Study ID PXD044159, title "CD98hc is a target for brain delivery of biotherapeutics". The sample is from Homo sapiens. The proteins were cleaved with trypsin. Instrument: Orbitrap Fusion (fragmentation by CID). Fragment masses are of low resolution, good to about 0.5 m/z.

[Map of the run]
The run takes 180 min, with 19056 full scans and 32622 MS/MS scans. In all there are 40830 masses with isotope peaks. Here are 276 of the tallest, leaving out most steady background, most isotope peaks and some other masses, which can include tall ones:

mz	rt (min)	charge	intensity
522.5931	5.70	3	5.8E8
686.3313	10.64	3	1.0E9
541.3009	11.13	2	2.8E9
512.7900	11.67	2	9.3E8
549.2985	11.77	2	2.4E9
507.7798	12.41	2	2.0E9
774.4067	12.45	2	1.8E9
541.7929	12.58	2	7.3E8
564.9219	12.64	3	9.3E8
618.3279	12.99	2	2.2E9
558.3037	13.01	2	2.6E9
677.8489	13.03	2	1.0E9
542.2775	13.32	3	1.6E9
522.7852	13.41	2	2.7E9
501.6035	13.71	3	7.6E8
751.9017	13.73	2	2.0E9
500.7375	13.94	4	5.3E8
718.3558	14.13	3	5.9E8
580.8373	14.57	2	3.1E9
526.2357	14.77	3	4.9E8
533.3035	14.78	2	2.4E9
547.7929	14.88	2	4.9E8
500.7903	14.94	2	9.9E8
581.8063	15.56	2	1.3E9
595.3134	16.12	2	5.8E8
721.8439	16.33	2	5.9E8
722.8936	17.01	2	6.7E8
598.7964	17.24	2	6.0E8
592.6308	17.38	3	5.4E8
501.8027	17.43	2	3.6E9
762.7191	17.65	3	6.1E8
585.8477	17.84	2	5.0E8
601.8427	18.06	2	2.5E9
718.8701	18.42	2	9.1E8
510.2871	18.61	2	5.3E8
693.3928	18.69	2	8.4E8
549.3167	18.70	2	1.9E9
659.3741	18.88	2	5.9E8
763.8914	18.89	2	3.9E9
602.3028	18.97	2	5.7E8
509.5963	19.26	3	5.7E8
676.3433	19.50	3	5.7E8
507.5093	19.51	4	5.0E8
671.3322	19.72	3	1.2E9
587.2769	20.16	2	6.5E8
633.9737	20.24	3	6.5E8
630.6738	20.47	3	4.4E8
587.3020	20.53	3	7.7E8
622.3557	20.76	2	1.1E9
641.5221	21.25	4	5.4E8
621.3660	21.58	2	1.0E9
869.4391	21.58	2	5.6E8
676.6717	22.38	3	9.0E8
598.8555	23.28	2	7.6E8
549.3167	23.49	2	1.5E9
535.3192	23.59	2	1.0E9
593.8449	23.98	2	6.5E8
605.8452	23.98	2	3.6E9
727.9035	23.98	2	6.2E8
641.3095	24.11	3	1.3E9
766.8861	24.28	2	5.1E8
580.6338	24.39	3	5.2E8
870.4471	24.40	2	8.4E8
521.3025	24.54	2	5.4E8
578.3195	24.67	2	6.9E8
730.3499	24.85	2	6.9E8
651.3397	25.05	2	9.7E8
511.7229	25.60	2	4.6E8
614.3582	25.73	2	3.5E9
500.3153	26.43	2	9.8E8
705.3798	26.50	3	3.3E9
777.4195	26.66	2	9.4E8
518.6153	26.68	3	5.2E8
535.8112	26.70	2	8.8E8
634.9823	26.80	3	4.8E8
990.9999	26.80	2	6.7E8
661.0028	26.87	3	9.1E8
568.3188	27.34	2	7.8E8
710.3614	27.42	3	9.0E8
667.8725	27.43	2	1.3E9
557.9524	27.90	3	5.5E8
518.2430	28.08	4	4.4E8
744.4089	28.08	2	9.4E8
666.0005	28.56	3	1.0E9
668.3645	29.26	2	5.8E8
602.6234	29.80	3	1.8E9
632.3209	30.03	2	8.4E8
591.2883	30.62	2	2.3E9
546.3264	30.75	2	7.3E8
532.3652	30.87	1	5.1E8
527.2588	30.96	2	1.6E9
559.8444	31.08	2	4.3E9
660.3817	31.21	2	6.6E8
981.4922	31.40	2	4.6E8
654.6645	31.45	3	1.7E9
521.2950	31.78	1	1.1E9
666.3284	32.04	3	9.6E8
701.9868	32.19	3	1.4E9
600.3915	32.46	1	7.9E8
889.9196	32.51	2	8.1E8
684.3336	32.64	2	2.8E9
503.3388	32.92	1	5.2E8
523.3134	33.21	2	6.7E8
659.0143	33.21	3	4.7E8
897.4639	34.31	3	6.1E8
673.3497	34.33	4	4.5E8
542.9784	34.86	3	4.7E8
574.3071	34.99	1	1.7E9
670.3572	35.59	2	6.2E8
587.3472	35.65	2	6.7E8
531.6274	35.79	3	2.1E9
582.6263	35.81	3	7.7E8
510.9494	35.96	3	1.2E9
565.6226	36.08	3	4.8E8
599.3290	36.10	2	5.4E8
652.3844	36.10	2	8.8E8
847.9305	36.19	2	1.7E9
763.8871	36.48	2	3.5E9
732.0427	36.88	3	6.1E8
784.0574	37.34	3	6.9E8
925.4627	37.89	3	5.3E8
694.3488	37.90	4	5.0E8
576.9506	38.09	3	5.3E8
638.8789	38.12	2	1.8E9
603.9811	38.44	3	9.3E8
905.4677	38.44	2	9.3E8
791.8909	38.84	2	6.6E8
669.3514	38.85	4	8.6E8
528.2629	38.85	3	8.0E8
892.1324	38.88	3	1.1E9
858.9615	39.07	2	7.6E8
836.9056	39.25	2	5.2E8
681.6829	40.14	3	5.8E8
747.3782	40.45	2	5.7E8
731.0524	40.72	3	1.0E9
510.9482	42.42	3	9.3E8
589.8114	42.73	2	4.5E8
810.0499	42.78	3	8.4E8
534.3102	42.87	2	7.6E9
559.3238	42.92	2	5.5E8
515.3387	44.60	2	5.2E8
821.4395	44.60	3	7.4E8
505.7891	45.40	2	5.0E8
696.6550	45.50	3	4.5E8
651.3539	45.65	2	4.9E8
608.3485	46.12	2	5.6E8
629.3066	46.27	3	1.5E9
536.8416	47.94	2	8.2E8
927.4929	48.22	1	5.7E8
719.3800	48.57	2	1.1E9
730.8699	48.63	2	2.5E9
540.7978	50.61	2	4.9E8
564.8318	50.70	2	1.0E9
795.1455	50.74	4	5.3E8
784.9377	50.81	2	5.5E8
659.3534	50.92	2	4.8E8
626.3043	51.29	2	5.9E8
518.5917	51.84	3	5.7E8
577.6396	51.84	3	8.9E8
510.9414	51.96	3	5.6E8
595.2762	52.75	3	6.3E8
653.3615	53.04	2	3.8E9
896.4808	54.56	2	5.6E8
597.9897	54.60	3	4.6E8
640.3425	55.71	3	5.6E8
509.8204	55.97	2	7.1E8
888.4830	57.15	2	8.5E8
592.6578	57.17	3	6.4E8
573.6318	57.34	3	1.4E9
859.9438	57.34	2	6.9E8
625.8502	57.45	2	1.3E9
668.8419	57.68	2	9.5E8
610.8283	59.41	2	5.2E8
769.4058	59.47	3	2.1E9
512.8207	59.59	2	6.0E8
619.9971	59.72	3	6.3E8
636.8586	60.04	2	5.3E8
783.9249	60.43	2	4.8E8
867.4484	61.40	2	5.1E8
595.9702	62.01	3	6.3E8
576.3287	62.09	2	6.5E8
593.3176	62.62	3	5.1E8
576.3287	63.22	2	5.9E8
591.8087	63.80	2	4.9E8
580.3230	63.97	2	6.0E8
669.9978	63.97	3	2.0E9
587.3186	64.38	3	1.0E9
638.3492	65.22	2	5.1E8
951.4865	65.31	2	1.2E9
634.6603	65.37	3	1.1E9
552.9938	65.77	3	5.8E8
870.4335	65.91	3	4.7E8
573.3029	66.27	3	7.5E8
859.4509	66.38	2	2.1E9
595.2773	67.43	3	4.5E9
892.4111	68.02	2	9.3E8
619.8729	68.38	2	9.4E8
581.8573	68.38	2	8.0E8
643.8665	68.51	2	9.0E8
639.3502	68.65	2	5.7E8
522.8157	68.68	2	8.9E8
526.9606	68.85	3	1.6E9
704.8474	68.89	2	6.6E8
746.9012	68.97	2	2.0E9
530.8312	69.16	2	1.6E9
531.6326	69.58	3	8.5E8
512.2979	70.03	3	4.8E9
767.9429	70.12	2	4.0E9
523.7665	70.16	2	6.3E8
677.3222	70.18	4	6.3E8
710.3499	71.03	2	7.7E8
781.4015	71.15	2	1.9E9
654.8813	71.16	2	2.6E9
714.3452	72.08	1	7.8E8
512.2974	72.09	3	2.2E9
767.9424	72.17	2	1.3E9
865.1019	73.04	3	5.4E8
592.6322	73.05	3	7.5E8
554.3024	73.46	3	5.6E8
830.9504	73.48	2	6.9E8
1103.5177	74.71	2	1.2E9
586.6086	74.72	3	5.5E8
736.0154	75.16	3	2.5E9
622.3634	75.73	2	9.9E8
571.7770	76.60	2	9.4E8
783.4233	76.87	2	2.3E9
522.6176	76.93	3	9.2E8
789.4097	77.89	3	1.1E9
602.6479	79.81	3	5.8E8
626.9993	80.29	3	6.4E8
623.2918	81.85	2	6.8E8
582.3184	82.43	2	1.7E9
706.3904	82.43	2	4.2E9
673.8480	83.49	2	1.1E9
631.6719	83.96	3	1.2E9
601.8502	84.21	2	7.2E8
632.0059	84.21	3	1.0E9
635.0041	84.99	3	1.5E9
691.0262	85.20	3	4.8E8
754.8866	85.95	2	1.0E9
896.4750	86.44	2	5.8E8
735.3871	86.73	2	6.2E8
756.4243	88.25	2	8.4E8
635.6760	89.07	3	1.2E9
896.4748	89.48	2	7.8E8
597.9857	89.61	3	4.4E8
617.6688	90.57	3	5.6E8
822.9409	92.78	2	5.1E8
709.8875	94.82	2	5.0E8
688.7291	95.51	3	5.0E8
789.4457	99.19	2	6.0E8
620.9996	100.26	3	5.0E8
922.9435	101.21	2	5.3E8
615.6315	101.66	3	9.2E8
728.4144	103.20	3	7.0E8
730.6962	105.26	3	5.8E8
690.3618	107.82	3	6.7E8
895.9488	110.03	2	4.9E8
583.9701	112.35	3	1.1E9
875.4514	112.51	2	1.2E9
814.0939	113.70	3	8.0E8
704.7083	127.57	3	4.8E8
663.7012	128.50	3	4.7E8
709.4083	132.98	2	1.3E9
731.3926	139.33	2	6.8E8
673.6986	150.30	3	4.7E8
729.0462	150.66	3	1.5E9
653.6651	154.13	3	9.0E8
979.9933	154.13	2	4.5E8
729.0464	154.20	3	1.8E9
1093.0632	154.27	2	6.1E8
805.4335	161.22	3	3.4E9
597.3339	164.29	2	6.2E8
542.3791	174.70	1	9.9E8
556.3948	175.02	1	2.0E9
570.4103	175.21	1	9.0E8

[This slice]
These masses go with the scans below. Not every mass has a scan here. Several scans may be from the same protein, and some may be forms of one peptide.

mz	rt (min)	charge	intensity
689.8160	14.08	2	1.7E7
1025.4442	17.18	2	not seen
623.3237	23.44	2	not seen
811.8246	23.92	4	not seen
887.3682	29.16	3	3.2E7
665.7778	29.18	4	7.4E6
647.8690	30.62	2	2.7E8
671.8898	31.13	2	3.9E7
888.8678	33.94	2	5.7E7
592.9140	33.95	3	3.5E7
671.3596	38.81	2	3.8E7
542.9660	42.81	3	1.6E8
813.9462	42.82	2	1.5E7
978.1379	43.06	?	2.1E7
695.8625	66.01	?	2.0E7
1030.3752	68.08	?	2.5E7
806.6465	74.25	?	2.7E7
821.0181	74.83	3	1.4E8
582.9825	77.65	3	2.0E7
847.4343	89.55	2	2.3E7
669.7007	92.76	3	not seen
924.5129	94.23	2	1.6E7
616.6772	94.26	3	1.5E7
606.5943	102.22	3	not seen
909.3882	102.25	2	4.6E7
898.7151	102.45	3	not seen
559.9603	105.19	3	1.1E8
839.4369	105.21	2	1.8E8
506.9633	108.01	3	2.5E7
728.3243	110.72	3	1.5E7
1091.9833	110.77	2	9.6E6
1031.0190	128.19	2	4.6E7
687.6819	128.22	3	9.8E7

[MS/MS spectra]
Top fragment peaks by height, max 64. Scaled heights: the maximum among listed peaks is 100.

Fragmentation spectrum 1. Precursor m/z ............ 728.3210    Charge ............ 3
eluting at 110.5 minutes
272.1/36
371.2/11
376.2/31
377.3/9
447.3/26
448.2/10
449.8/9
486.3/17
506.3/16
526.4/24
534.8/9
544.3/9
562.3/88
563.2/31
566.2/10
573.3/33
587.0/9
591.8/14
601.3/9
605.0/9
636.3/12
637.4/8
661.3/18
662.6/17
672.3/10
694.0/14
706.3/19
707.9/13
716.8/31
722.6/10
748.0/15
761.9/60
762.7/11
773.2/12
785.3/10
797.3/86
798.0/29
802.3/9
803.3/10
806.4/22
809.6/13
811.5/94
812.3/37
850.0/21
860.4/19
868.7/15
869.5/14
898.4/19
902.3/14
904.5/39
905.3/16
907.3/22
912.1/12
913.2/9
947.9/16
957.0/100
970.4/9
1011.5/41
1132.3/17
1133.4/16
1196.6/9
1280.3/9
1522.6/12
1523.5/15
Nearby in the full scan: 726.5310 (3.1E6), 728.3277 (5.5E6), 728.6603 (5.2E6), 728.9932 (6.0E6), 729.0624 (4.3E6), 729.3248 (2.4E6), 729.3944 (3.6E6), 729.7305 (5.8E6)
Candidate: YC(cam)ELC(cam)ADGYFGDAVDAK(tmt)
Match confidence: strong
Source protein: Laminin subunit alpha-2 (LAMA2, P24043)
Fragment ions:
811.5,b14(2+)
562.3,y3
797.3,b6
761.9,b13(2+)
904.5,y7 or b16(2+)
563.2,y3 iso1
376.2,y1
447.3,y2
526.4,y8(2+)
661.3,y4
1132.3,b9
868.7,b15(2+)
694.0,y11(2+)
809.6,y13(2+)
636.3,y10(2+)
912.1,b7
1522.6,b13
566.2,b4
722.6,prec-H2O(3+)
448.2,y2 iso1
544.3,y3-H2O
802.3,b14-H2O(2+)
1196.6,y9-H2O
377.3,y1 iso1

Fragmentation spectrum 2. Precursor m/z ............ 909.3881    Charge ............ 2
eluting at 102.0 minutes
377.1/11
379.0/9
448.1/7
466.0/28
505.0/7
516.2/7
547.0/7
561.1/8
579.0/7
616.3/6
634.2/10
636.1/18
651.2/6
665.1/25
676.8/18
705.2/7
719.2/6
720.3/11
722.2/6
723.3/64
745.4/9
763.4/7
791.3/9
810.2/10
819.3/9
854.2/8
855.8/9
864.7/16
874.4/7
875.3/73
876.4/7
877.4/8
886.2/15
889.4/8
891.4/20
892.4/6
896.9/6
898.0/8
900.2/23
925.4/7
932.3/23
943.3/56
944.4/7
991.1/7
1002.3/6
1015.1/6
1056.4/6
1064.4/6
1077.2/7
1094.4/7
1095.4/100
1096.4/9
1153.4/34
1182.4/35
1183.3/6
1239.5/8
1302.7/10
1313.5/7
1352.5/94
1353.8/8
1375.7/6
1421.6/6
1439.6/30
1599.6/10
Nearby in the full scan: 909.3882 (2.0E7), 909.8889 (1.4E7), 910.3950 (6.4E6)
Candidate: (tmt)-C(cam)DC(cam)PLGYSGLSC(cam)EA
Match confidence: very strong
Source protein: Laminin subunit alpha-2 (LAMA2, P24043)
Fragment ions:
1095.4,b7
1352.5,b10
875.3,b5
723.3,y7
943.3,y9
1182.4,b8
1153.4,y11
1439.6,b11
466.0,y4
665.1,b3
900.2,prec-H2O(2+)
932.3,b6
636.1,y6
886.2,y8
1599.6,b12
379.0,y3
1096.4,b7 iso1
1239.5,b9
561.1,y5-H2O
705.2,y7-H2O
1313.5,y12
579.0,y5
505.0,b2
876.4,b5 iso1
448.1,y4-H2O
944.4,y9 iso1
925.4,y9-H2O
1421.6,b11-H2O
1183.3,b8 iso1
1056.4,y10

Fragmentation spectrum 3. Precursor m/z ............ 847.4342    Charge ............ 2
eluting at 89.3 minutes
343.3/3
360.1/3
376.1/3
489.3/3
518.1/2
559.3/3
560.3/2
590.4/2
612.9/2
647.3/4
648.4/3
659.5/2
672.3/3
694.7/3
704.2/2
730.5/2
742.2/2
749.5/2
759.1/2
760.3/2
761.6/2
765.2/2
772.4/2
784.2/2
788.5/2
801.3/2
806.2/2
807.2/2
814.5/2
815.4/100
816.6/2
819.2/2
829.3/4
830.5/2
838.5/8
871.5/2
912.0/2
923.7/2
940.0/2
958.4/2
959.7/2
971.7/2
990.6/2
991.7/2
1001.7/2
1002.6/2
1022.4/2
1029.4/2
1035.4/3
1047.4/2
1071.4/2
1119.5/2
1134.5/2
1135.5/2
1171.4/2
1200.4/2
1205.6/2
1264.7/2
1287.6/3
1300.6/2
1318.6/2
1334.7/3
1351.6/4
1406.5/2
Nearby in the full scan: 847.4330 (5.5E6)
Candidate: (tmt)-ISEISM(ox)EVAEQGR
Match confidence: very strong
Source protein: Laminin subunit alpha-2 (LAMA2, P24043)
Fragment ions:
838.5,prec-H2O(2+)
1351.6,y12
1334.7,b10
672.3,b4
559.3,b3
360.1,y3
489.3,y4
343.3,b1
1035.4,b7
1205.6,b9
1134.5,b8
1022.4,y9

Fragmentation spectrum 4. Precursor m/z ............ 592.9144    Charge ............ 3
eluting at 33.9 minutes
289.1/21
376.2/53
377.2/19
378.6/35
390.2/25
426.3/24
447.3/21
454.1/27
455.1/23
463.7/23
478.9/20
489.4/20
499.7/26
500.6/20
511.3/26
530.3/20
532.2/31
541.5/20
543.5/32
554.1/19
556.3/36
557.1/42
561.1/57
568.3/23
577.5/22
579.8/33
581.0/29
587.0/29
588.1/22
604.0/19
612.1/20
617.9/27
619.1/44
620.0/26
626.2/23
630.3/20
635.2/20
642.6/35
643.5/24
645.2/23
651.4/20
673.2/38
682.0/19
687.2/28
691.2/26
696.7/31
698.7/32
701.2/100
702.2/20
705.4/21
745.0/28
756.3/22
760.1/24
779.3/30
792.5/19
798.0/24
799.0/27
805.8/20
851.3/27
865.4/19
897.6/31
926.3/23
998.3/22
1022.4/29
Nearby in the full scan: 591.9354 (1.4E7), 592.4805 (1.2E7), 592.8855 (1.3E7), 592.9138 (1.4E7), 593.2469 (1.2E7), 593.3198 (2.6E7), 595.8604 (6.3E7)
Candidate: (tmt)-GC(cam)DEC(cam)FC(cam)SGVSNR
Match confidence: very strong
Source protein: Laminin subunit alpha-2 (LAMA2, P24043)
Fragment ions:
701.2,b10(2+)
376.2,y3
673.2,b4-H2O
579.8,b7(2+)
543.5,y9(2+)
532.2,y5
779.3,y7
587.0,prec-H2O(3+)
851.3,b5
499.7,b6(2+)
691.2,b4
390.2,y7(2+)
463.7,y8(2+)
926.3,y8
998.3,b6
289.1,y2
447.3,b2
377.2,y3 iso1

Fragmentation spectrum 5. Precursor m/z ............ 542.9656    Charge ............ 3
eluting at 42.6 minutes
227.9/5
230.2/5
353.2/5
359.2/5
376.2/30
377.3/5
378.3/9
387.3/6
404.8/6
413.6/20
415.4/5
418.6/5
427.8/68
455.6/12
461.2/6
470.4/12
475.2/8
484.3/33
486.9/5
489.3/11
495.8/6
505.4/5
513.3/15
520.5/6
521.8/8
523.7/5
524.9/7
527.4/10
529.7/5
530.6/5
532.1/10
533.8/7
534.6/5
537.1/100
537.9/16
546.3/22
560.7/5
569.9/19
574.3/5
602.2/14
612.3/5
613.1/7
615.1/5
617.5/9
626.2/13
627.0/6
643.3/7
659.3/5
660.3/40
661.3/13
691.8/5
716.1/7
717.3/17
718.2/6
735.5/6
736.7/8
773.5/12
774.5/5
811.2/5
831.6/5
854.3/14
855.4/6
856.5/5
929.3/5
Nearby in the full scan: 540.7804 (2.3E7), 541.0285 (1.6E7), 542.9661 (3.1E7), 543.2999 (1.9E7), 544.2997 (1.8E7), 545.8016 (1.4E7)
Candidate: (tmt)-ENEDHLNGLK(tmt)
Match confidence: very strong
Source protein: Laminin subunit alpha-2 (LAMA2, P24043)
Fragment ions:
537.1,prec-H2O(3+)
427.8,b5(2+)
660.3,y4
484.3,b6(2+)
376.2,y1
546.3,y3
569.9,b8(2+)
717.3,b4
513.3,y7(2+)
854.3,b5
602.2,b3
661.3,y4 iso1
773.5,y5
455.6,y6(2+)
489.3,y2
532.1,b7-H2O(2+)
617.5,b9-H2O(2+)
718.2,b4 iso1
387.3,y5(2+)
855.4,b5 iso1
574.3,a3
377.3,y1 iso1
774.5,y5 iso1

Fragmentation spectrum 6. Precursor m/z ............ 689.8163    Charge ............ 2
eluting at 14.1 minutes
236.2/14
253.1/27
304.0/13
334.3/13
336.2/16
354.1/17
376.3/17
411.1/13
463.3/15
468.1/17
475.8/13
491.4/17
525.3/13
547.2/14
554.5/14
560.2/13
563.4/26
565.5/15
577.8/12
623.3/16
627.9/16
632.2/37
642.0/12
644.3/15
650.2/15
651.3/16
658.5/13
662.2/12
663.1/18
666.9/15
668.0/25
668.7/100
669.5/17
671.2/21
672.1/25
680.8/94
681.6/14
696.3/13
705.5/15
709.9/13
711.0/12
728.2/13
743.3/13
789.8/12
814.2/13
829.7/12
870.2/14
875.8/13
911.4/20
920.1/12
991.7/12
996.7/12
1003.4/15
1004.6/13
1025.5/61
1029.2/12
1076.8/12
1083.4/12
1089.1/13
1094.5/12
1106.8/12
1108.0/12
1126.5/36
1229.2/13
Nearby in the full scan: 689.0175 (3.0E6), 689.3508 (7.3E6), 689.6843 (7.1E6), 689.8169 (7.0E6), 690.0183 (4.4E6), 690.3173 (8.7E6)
Candidate: DHTGGPYC(cam)DK(tmt)
Match confidence: very strong
Source protein: Laminin subunit alpha-2 (LAMA2, P24043)
Fragment ions:
680.8,prec-H2O(2+)
1025.5,y7
632.2,y9(2+)
1126.5,y8
253.1,b2
911.4,y5
376.3,y1
468.1,b5
491.4,y2
354.1,b3
336.2,b3-H2O
651.3,y3
1003.4,b9
547.2,b6-H2O
411.1,b4
728.2,b7
814.2,y4

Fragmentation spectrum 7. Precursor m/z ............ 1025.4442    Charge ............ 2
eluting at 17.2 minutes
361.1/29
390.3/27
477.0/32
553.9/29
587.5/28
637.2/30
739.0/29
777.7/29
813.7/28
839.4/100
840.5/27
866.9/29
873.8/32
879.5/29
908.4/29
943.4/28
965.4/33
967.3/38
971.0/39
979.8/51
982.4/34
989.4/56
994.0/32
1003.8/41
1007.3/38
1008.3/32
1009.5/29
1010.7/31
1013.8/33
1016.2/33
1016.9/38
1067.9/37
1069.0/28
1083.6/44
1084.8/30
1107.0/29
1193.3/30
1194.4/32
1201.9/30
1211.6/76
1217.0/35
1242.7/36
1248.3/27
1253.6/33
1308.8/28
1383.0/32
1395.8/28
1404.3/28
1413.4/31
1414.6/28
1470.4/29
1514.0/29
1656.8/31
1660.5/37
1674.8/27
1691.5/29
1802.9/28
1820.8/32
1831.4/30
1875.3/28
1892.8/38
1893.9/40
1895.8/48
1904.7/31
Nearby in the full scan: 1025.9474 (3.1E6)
Candidate: (tmt)-C(cam)SC(cam)SDQTGQC(cam)TC(cam)K(tmt)
Match confidence: very strong
Source protein: Laminin subunit alpha-2 (LAMA2, P24043)
Fragment ions:
839.4,b5
1211.6,y8
1083.6,y7
967.3,b6
982.4,y6
1253.6,b9
1016.2,prec-H2O(2+)
1413.4,y10 or b10
637.2,b3
908.4,y5-NH3
840.5,b5 iso1
1674.8,b12
390.3,b1

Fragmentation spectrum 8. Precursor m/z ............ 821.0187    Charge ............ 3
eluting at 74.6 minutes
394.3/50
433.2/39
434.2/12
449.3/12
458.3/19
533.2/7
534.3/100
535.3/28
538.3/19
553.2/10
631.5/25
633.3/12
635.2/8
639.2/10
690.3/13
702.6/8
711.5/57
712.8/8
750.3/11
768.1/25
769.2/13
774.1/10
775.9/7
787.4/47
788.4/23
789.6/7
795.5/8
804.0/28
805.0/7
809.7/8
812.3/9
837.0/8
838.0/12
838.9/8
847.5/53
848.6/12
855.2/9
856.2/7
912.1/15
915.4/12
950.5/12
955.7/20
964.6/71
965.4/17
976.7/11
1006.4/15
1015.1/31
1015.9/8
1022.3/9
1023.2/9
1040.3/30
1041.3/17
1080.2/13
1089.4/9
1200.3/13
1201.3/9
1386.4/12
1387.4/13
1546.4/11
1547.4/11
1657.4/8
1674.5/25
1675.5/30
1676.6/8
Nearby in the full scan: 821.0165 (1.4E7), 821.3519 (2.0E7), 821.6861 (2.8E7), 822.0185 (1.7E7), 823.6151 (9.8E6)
Candidate: SFDC(cam)EESGQC(cam)WC(cam)QPGVTGK(tmt)
Match confidence: very strong
Source protein: Laminin subunit alpha-2 (LAMA2, P24043)
Fragment ions:
534.3,y3
964.6,b16(2+)
711.5,y10(2+)
847.5,y13(2+)
394.3,y6(2+)
787.4,y6
433.2,y2
1015.1,b17(2+)
1040.3,b9
1675.5,b13 iso1
535.3,y3 iso1
804.0,y12(2+)
631.5,y9(2+)
1674.5,b13
768.1,b6
788.4,y6 iso1
458.3,y7(2+)
538.3,y8(2+)
1041.3,b9 iso1
912.1,y14(2+) or b8
690.3,y5
1387.4,b11 iso1
1200.3,b10
769.2,b6 iso1
1386.4,b11
434.2,y2 iso1
915.4,y7
838.0,b13(2+)
633.3,y4
1547.4,b12 iso1
976.7,y15(2+)
1546.4,b12
774.1,b12(2+)
639.2,b5
1022.3,b9-H2O
855.2,b7
1201.3,b10 iso1
1657.4,b13-NH3

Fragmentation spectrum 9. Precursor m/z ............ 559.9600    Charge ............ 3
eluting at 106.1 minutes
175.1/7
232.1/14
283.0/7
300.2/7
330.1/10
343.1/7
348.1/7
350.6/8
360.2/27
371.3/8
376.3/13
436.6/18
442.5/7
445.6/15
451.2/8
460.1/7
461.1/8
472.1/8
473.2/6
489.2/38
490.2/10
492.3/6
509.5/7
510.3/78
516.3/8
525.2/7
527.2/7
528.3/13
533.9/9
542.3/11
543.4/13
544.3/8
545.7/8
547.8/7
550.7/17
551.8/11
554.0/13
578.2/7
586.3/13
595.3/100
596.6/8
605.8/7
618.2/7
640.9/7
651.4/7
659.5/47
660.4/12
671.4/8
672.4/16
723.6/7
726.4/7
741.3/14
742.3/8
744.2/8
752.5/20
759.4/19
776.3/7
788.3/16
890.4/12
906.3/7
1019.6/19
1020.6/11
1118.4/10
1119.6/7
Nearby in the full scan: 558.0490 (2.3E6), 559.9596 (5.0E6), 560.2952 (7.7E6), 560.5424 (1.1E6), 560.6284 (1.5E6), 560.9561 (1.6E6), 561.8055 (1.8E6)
Compared with scan 3, this peptide measures about 16.00 Da lighter. Shared peaks include that scan's b4, y3 and y4. Shifted by that mass: scan 3's b7 to 1019.6.
Candidate: (tmt)-ISEISMEVAEQGR
Match confidence: very strong
Source protein: Laminin subunit alpha-2 (LAMA2, P24043)
Fragment ions:
595.3,b9(2+)
510.3,b7(2+)
489.2,y4
360.2,y3
752.5,b12(2+)
1019.6,b7
759.4,b5
788.3,y7
672.4,b4
445.6,b6(2+)
232.1,y2
741.3,b5-H2O
554.0,prec-H2O(3+)
586.3,b9-H2O(2+)
890.4,b6
1020.6,b7 iso1
490.2,y4 iso1
330.1,y6(2+)
742.3,b5-H2O iso1
451.2,y8-H2O(2+)
460.1,y8(2+)
175.1,y1

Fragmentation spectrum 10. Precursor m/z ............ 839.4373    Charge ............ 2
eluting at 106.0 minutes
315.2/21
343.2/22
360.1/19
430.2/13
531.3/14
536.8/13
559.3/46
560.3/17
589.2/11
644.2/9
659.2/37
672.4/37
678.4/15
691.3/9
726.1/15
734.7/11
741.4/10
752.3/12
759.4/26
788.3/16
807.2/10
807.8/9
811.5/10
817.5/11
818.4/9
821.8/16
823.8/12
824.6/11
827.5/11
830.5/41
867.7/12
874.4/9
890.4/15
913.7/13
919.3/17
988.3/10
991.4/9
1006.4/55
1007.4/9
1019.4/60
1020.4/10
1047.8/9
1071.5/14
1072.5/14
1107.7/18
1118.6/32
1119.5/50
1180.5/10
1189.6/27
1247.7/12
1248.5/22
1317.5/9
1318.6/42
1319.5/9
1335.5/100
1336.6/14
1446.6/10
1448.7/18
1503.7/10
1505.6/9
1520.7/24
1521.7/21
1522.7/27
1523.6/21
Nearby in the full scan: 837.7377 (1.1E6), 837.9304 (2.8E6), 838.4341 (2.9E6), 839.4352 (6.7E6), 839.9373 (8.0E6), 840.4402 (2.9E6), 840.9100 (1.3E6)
Same neutral mass as scan 9, in a different charge state and at about the same time. Recurring here: that scan's b4, b5, b6, b7, y3 and y7.
Candidate: (tmt)-ISEISMEVAEQGR
Match confidence: very strong
Source protein: Laminin subunit alpha-2 (LAMA2, P24043)
Fragment ions:
1335.5,y12
1019.4,b7
1006.4,y9
1119.5,y10
559.3,b3
1318.6,b10
830.5,prec-H2O(2+)
659.2,y6
672.4,b4
1118.6,b8
1189.6,b9
759.4,b5
343.2,b1
1248.5,y11
315.2,a1
360.1,y3
919.3,y8
560.3,y5
788.3,y7
890.4,b6
531.3,a3
1336.6,y12 iso1
430.2,b2
1446.6,b11
1503.7,b12
741.4,b5-H2O
1020.4,b7 iso1
1007.4,y9 iso1
1319.5,b10 iso1
1317.5,y12-H2O
991.4,a7

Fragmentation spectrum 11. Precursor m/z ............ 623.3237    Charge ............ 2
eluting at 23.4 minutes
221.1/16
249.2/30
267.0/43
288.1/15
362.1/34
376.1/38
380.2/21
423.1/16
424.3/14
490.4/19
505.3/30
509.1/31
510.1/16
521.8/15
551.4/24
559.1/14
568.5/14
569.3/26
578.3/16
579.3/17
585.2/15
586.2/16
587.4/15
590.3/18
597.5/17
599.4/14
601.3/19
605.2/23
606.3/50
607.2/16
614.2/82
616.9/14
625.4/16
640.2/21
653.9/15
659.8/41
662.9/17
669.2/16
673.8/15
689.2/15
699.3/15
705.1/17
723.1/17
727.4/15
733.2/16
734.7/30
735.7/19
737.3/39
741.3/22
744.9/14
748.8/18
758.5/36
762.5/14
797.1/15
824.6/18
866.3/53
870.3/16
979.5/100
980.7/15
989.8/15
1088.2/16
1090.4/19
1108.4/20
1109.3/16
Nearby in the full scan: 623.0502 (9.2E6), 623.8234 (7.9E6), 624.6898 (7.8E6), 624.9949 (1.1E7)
Candidate: HEIEMTEK(tmt)
Match confidence: strong
Source protein: Laminin subunit alpha-2 (LAMA2, P24043)
Fragment ions:
979.5,y6
614.2,prec-H2O(2+)
866.3,y5
606.3,y3
267.0,b2
737.3,y4
376.1,y1
362.1,b3-H2O
509.1,b4
505.3,y2
741.3,b6
640.2,b5
380.2,b3
1108.4,y7
490.4,y6(2+)
870.3,b7
1109.3,y7 iso1
607.2,y3 iso1
980.7,y6 iso1

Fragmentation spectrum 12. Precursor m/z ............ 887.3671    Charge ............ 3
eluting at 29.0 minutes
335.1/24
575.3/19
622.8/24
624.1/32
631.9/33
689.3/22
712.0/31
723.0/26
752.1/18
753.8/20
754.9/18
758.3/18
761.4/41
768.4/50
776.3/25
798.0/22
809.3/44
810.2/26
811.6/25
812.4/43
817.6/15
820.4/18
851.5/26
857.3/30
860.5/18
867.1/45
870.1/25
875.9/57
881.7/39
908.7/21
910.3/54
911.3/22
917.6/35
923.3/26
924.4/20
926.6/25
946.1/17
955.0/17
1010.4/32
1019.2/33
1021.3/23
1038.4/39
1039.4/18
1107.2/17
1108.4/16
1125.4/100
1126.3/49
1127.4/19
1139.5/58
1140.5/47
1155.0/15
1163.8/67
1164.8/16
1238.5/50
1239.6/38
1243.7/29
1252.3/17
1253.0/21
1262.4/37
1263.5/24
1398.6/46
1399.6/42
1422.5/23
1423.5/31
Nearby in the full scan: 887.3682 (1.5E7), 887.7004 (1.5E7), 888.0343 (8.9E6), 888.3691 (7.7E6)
Candidate: (tmt)-C(cam)NAGGSFSEVC(cam)HSQTGQC(cam)EC(cam)R
Match confidence: very strong
Source protein: Laminin subunit alpha-2 (LAMA2, P24043)
Fragment ions:
1125.4,y9
1163.8,b19(2+)
1139.5,b9
875.9,b14(2+)
910.3,y7
768.4,b12(2+)
1238.5,b10
1126.3,y9 iso1
1140.5,b9 iso1
1398.6,b11
809.3,y6
1399.6,b11 iso1
761.4,y12(2+)
881.7,prec-H2O(3+)
1038.4,y8
1239.6,b10 iso1
1262.4,y10
631.9,y10(2+)
1019.2,b17(2+)
624.1,y4
1010.4,b8
712.0,y11(2+)
1243.7,b20(2+)
923.3,b7
810.2,y6 iso1
926.6,b15(2+)
776.3,b6
622.8,y10-H2O(2+) or y15-H2O(3+)
1263.5,y10 iso1
335.1,y2
1422.5,y11
1021.3,y8-NH3
689.3,b5
911.3,y7 iso1
575.3,b3
752.1,y5
1039.4,y8 iso1
758.3,b6-H2O
860.5,y14-H2O(2+)
955.0,b16(2+)
946.1,b16-H2O(2+)

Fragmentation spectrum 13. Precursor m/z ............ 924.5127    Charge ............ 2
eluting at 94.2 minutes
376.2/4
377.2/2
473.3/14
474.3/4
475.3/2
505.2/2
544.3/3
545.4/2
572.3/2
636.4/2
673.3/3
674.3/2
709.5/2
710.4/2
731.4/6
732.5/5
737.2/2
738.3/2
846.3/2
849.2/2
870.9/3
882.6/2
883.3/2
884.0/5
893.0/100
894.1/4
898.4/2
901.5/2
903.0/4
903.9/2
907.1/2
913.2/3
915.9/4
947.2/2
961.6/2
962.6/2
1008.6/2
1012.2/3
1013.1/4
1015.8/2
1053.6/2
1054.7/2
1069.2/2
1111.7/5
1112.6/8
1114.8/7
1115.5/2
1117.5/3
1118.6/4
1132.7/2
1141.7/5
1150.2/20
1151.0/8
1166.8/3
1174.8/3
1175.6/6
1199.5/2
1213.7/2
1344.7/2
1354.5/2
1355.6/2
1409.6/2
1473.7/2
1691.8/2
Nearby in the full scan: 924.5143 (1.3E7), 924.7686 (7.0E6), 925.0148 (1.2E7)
Candidate: (tmt)-GTTM(ox)TPPADLIEK(tmt)
Match confidence: strong
Source protein: Laminin subunit alpha-2 (LAMA2, P24043)
Fragment ions:
731.4,y4
1111.7,y8
376.2,y1
1117.5,b9
737.2,b5
505.2,y2
709.5,a5
846.3,y5

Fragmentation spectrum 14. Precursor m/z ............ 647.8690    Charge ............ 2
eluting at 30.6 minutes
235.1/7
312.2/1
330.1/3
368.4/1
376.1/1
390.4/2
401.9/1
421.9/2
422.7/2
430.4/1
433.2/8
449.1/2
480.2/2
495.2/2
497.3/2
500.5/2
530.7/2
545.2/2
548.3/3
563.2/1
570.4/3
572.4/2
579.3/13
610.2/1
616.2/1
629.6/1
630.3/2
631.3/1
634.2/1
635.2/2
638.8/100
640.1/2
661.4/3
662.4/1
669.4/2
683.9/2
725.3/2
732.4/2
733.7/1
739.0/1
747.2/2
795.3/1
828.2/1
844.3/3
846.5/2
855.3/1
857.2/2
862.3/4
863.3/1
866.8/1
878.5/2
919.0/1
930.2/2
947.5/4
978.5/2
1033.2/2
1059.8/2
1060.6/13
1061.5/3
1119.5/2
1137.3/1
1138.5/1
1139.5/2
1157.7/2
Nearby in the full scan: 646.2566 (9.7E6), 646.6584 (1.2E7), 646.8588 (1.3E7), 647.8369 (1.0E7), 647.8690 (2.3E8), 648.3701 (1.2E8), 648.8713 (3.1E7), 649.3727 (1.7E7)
Candidate: HPITNAIDGK(tmt)
Match confidence: very strong
Source protein: Laminin subunit alpha-2 (LAMA2, P24043)
Fragment ions:
638.8,prec-H2O(2+)
579.3,y9(2+)
1060.6,y8
433.2,y2
235.1,b2
947.5,y7
862.3,b8
548.3,y3
330.1,b3-H2O
844.3,b8-H2O
570.4,y9-H2O(2+)
1061.5,y8 iso1
661.4,y4
732.4,y5
846.5,y6
863.3,b8 iso1
662.4,y4 iso1

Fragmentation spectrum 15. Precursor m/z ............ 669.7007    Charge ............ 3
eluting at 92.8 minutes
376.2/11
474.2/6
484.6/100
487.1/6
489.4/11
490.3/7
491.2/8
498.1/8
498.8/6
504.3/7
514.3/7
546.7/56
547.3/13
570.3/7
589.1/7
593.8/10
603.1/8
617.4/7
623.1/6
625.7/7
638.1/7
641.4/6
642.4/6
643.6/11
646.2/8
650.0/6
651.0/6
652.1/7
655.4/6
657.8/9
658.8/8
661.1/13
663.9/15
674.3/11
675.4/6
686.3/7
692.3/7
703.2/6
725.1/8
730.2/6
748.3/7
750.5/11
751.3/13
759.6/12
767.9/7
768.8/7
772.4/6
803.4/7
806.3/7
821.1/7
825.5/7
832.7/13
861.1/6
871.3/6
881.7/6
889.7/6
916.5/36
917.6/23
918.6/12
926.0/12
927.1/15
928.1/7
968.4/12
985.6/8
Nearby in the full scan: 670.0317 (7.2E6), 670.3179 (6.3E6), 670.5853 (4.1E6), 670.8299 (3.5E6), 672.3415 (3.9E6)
Candidate: (tmt)-DEAFERNLEGLQK(tmt)
Match confidence: strong
Source protein: Laminin subunit alpha-2 (LAMA2, P24043)
Fragment ions:
546.7,b7(2+)
916.5,y6
917.6,y6 iso1
663.9,prec-H2O(3+)
489.4,b6(2+)
376.2,y1
674.3,y4 or b4-H2O
593.8,y8(2+) or b8-H2O(2+)
692.3,b4
617.4,y3
504.3,y2
474.2,b2

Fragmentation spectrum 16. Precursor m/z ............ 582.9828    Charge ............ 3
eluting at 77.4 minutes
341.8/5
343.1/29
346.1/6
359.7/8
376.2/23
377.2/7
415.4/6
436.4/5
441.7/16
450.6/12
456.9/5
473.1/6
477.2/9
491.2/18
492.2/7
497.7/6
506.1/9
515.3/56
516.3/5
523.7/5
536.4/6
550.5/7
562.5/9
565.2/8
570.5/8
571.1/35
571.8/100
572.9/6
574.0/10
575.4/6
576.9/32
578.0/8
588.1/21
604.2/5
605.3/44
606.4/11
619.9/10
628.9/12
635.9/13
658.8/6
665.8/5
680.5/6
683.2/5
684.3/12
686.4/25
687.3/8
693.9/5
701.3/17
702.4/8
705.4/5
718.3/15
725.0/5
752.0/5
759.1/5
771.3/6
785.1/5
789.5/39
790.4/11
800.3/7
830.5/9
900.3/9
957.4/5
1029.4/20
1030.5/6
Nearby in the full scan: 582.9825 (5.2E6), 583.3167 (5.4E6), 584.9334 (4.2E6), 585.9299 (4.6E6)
Candidate: (tmt)-LPPM(ox)SEELNDK(tmt)
Match confidence: very strong
Source protein: Laminin subunit alpha-2 (LAMA2, P24043)
Fragment ions:
571.8,b8(2+)
515.3,b7(2+)
605.3,y3
576.9,prec-H2O(3+)
343.1,b1
686.4,b10(2+)
376.2,y1
1029.4,b7
491.2,y2
701.3,y4-NH3
441.7,b6-H2O(2+)
718.3,y4
450.6,b6(2+)
684.3,b4
628.9,b9(2+)
606.4,y3 iso1
619.9,b9-H2O(2+)
900.3,b6
359.7,y4(2+)
702.4,y4-NH3 iso1
492.2,y2 iso1
1030.5,b7 iso1
771.3,b5

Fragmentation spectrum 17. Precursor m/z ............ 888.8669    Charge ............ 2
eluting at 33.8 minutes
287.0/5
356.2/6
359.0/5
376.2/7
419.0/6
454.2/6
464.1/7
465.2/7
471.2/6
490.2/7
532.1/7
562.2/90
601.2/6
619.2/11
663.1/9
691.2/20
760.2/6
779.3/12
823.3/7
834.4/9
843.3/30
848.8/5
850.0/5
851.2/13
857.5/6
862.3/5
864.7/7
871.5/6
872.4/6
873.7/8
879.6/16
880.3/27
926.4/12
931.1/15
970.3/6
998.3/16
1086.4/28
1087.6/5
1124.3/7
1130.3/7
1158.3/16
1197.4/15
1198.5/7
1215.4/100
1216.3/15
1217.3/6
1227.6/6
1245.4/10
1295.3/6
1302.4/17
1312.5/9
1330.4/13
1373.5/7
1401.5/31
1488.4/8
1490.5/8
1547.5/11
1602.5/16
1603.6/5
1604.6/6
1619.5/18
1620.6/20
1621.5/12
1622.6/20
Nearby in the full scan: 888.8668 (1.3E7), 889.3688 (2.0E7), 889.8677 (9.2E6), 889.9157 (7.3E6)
The same neutral mass as scan 4, at another charge and at about the same time. The peaks in common include that scan's b4, b5, b6, y3, y5, y7 and y8.
Candidate: (tmt)-GC(cam)DEC(cam)FC(cam)SGVSNR
Match confidence: very strong
Source protein: Laminin subunit alpha-2 (LAMA2, P24043)
Fragment ions:
1215.4,y10
562.2,b3
1401.5,b10
1086.4,y9
691.2,b4
1302.4,b9
1602.5,b12
879.6,prec-H2O(2+)
998.3,b6
1158.3,b7
1197.4,y10-H2O
1216.3,y10 iso1
1330.4,y11
851.2,b5
779.3,y7
926.4,y8
619.2,y6
1245.4,b8
1312.5,y11-H2O
1490.5,y12
1488.4,b11
1373.5,a10
823.3,a5
532.1,y5
376.2,y3
970.3,a6
601.2,y6-H2O
1087.6,y9 iso1
1603.6,b12 iso1
359.0,y3-NH3
287.0,b1

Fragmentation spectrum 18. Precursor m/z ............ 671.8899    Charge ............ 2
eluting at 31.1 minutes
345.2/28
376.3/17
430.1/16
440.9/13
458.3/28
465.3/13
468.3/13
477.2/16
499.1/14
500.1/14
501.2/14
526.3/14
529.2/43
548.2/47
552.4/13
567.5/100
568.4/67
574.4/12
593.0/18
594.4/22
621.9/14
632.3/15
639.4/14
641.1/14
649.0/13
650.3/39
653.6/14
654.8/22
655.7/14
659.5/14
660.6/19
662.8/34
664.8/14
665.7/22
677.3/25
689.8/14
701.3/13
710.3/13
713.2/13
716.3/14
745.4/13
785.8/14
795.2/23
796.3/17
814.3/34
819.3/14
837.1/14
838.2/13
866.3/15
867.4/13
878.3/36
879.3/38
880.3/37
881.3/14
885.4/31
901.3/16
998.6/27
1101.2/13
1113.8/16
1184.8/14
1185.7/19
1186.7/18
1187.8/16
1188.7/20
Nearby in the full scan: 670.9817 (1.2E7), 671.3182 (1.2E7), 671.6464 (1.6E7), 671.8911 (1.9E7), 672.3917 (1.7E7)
Candidate: (tmt)-DLAHEATK(tmt)
Match confidence: very strong
Source protein: Laminin subunit alpha-2 (LAMA2, P24043)
Fragment ions:
548.2,y3
529.2,b3
814.3,y5
662.8,prec-H2O(2+)
885.4,y6
345.2,b1
458.3,b2
998.6,y7
677.3,y4
795.2,b5
376.3,y1
477.2,y2
430.1,a2
866.3,b6
501.2,a3

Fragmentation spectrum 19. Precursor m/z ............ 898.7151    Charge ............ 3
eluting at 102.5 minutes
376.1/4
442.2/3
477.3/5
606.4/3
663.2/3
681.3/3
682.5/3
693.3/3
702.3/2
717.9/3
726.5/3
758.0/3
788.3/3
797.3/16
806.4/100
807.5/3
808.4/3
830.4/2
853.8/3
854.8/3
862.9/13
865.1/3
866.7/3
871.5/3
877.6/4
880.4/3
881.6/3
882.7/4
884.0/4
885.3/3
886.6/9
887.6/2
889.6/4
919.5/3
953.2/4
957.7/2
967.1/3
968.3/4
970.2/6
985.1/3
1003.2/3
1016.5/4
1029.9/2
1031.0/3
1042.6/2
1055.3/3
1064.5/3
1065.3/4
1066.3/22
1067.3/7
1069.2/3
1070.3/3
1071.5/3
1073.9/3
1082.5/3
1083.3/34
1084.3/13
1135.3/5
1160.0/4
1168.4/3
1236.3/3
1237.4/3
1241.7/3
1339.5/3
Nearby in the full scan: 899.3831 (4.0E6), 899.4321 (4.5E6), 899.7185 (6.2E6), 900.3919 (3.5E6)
Candidate: C(cam)NLC(cam)DC(cam)FLPGTDATTC(cam)DSETK(tmt)
Match confidence: very strong
Source protein: Laminin subunit alpha-2 (LAMA2, P24043)
Fragment ions:
806.4,y13(2+)
1083.3,b8
1066.3,b8-NH3
797.3,y13-H2O(2+)
862.9,y14(2+)
1084.3,b8 iso1
1067.3,b8-NH3 iso1
970.2,b7
477.3,y2
1016.5,y16(2+)
953.2,b7-NH3
968.3,y6
376.1,y1
808.4,y5
1073.9,y17(2+)
606.4,y3
663.2,b5
693.3,y4

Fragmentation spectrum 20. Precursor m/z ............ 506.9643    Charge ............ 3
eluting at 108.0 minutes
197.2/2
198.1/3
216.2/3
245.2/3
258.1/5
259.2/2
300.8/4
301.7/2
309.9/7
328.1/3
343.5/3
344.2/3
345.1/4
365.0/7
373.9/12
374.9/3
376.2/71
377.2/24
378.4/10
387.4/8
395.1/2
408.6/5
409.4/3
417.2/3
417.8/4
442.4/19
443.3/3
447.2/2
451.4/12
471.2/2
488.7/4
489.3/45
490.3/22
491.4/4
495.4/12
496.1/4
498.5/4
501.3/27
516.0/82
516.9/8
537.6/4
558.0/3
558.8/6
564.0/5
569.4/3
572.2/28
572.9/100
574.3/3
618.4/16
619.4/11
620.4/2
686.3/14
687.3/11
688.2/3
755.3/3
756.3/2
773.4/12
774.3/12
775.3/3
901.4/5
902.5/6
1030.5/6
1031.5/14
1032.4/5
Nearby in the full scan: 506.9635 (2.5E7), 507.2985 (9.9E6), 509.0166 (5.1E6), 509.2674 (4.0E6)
Candidate: (tmt)-IDDLSQEIK(tmt)
Match confidence: very strong
Source protein: Laminin subunit alpha-2 (LAMA2, P24043)
Fragment ions:
516.0,b7(2+)
376.2,y1
489.3,y2
572.2,b8(2+)
377.2,y1 iso1
442.4,b6-H2O(2+)
618.4,y3
686.3,b4
373.9,y4(2+)
773.4,b5
451.4,b6(2+)
387.4,b5(2+)
1030.5,b7
901.4,b6
417.2,y5(2+)
755.3,b5-H2O

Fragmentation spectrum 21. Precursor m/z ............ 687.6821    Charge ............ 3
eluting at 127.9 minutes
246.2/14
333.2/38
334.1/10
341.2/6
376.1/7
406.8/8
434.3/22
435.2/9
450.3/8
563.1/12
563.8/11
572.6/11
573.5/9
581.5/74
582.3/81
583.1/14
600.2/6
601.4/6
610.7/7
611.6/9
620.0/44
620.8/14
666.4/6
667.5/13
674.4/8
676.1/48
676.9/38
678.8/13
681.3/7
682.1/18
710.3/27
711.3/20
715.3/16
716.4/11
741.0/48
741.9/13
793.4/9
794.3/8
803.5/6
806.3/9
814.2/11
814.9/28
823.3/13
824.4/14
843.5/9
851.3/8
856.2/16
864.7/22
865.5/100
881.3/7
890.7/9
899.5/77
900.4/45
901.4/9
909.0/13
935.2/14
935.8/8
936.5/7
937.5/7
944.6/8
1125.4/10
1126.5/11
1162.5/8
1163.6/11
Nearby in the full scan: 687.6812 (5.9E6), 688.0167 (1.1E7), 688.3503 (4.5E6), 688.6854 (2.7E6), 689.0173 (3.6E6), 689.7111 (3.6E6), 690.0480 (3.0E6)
Candidate: (tmt)-PSADDPSPELLEFTSAR
Match confidence: very strong
Source protein: Laminin subunit alpha-2 (LAMA2, P24043)
Fragment ions:
899.5,b7 or b15-H2O(2+)
581.5,y10(2+) or y5
741.0,b12(2+)
676.1,b11(2+)
620.0,b10(2+)
333.2,y3
710.3,y6
434.3,y4
715.3,b5
824.4,y15(2+)
935.2,b16-H2O(2+)
246.2,y2
823.3,y7
667.5,b11-H2O(2+)
1125.4,b9
1162.5,y10
881.3,b7-H2O
936.5,y8
600.2,b4

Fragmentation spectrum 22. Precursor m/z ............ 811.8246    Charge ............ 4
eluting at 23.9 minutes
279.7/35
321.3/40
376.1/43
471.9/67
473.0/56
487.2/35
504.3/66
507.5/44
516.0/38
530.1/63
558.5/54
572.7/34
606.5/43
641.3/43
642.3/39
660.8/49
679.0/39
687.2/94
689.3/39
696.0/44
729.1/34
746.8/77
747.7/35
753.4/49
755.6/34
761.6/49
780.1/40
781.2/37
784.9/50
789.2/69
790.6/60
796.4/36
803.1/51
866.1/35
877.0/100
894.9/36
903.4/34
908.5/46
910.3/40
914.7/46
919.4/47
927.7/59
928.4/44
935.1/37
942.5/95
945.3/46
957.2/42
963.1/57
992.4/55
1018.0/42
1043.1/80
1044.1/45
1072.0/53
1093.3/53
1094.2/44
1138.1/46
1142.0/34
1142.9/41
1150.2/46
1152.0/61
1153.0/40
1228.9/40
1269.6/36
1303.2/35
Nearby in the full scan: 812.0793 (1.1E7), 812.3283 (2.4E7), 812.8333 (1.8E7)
Candidate: (tmt)-C(cam)EC(cam)EHNTC(cam)GDSC(cam)DQC(cam)C(cam)PGFHQK(tmt)
Match confidence: very strong
Source protein: Laminin subunit alpha-2 (LAMA2, P24043)
Fragment ions:
877.0,y12(2+)
942.5,y6
1043.1,y15(2+)
746.8,b10(2+)
504.3,y2
1152.0,b16(2+)
790.6,b11(2+)
927.7,b13(2+)
963.1,y14(2+)
1093.3,y16(2+)
1072.0,b15(2+)
660.8,b8(2+)
945.3,b5
376.1,y1
641.3,y3
1228.9,b18(2+)
689.3,b9(2+)

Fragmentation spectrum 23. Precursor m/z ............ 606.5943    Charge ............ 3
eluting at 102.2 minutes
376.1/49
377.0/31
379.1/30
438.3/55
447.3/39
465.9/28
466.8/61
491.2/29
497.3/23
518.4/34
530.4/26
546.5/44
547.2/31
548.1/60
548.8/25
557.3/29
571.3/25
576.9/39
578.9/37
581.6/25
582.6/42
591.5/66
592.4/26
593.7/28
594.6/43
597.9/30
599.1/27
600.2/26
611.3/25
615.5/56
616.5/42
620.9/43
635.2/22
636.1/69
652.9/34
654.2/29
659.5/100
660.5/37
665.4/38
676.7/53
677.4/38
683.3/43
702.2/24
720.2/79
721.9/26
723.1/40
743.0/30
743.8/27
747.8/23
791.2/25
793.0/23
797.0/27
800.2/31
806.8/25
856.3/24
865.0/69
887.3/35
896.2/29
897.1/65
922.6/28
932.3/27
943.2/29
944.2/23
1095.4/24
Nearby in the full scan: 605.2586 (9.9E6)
The same neutral mass as scan 2, in a different charge state and at about the same time. The peaks in common include scan 2's b6, b7, y3, y4, y5, y6, y7 and y9.
Candidate: (tmt)-C(cam)DC(cam)PLGYSGLSC(cam)EA
Match confidence: strong
Source protein: Laminin subunit alpha-2 (LAMA2, P24043)
Fragment ions:
720.2,b11(2+)
636.1,y6
865.0,b13(2+)
591.5,b8(2+)
548.1,b7(2+)
676.7,b10(2+)
723.1,y7
578.9,y5
800.2,b12(2+)
379.1,y3
943.2,y9
465.9,y4
932.3,b6
611.3,b9-H2O(2+)
791.2,b12-H2O(2+)
1095.4,b7

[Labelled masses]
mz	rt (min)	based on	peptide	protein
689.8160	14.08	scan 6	DHTGGPYC(cam)DK(tmt)	LAMA2
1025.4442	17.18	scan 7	(tmt)-C(cam)SC(cam)SDQTGQC(cam)TC(cam)K(tmt)	LAMA2
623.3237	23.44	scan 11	HEIEMTEK(tmt)	LAMA2
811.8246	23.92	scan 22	(tmt)-C(cam)EC(cam)EHNTC(cam)GDSC(cam)DQC(cam)C(cam)PGFHQK(tmt)	LAMA2
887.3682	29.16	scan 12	(tmt)-C(cam)NAGGSFSEVC(cam)HSQTGQC(cam)EC(cam)R	LAMA2
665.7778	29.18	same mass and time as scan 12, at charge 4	(tmt)-C(cam)NAGGSFSEVC(cam)HSQTGQC(cam)EC(cam)R	LAMA2
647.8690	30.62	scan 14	HPITNAIDGK(tmt)	LAMA2
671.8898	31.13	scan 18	(tmt)-DLAHEATK(tmt)	LAMA2
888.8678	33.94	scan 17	(tmt)-GC(cam)DEC(cam)FC(cam)SGVSNR	LAMA2
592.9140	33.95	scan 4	(tmt)-GC(cam)DEC(cam)FC(cam)SGVSNR	LAMA2
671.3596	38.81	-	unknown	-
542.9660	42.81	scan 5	(tmt)-ENEDHLNGLK(tmt)	LAMA2
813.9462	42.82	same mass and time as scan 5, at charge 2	(tmt)-ENEDHLNGLK(tmt)	LAMA2
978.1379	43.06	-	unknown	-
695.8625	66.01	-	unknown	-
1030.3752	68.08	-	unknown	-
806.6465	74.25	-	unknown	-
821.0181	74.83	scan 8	SFDC(cam)EESGQC(cam)WC(cam)QPGVTGK(tmt)	LAMA2
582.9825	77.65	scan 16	(tmt)-LPPM(ox)SEELNDK(tmt)	LAMA2
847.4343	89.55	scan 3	(tmt)-ISEISM(ox)EVAEQGR	LAMA2
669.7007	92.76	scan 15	(tmt)-DEAFERNLEGLQK(tmt)	LAMA2
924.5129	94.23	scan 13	(tmt)-GTTM(ox)TPPADLIEK(tmt)	LAMA2
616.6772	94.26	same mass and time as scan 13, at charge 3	(tmt)-GTTM(ox)TPPADLIEK(tmt)	LAMA2
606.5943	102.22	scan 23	(tmt)-C(cam)DC(cam)PLGYSGLSC(cam)EA	LAMA2
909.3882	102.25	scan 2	(tmt)-C(cam)DC(cam)PLGYSGLSC(cam)EA	LAMA2
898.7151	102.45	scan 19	C(cam)NLC(cam)DC(cam)FLPGTDATTC(cam)DSETK(tmt)	LAMA2
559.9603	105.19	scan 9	(tmt)-ISEISMEVAEQGR	LAMA2
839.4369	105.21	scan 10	(tmt)-ISEISMEVAEQGR	LAMA2
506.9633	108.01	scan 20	(tmt)-IDDLSQEIK(tmt)	LAMA2
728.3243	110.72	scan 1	YC(cam)ELC(cam)ADGYFGDAVDAK(tmt)	LAMA2
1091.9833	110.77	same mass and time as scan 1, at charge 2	YC(cam)ELC(cam)ADGYFGDAVDAK(tmt)	LAMA2
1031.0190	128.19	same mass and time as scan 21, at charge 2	(tmt)-PSADDPSPELLEFTSAR	LAMA2
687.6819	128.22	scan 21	(tmt)-PSADDPSPELLEFTSAR	LAMA2

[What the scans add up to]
- Scans 1, 2, 3, 4, 5, 6, 7, 8, 9, 10, 11, 12, 13, 14, 15, 16, 17, 18, 19, 20, 21, 22 and 23: 19 peptides of Laminin subunit alpha-2 (LAMA2, P24043). These scans cover residues 97-106, 223-239, 307-328, 514-526, 778-787, 897-913, 920-940, 976-994, 1103-1123, 1125-1137, 1302-1309, 1354-1393, 1707-1719, 1863-1882, 1947-1954 and 1990-1999 of its 3122 residues.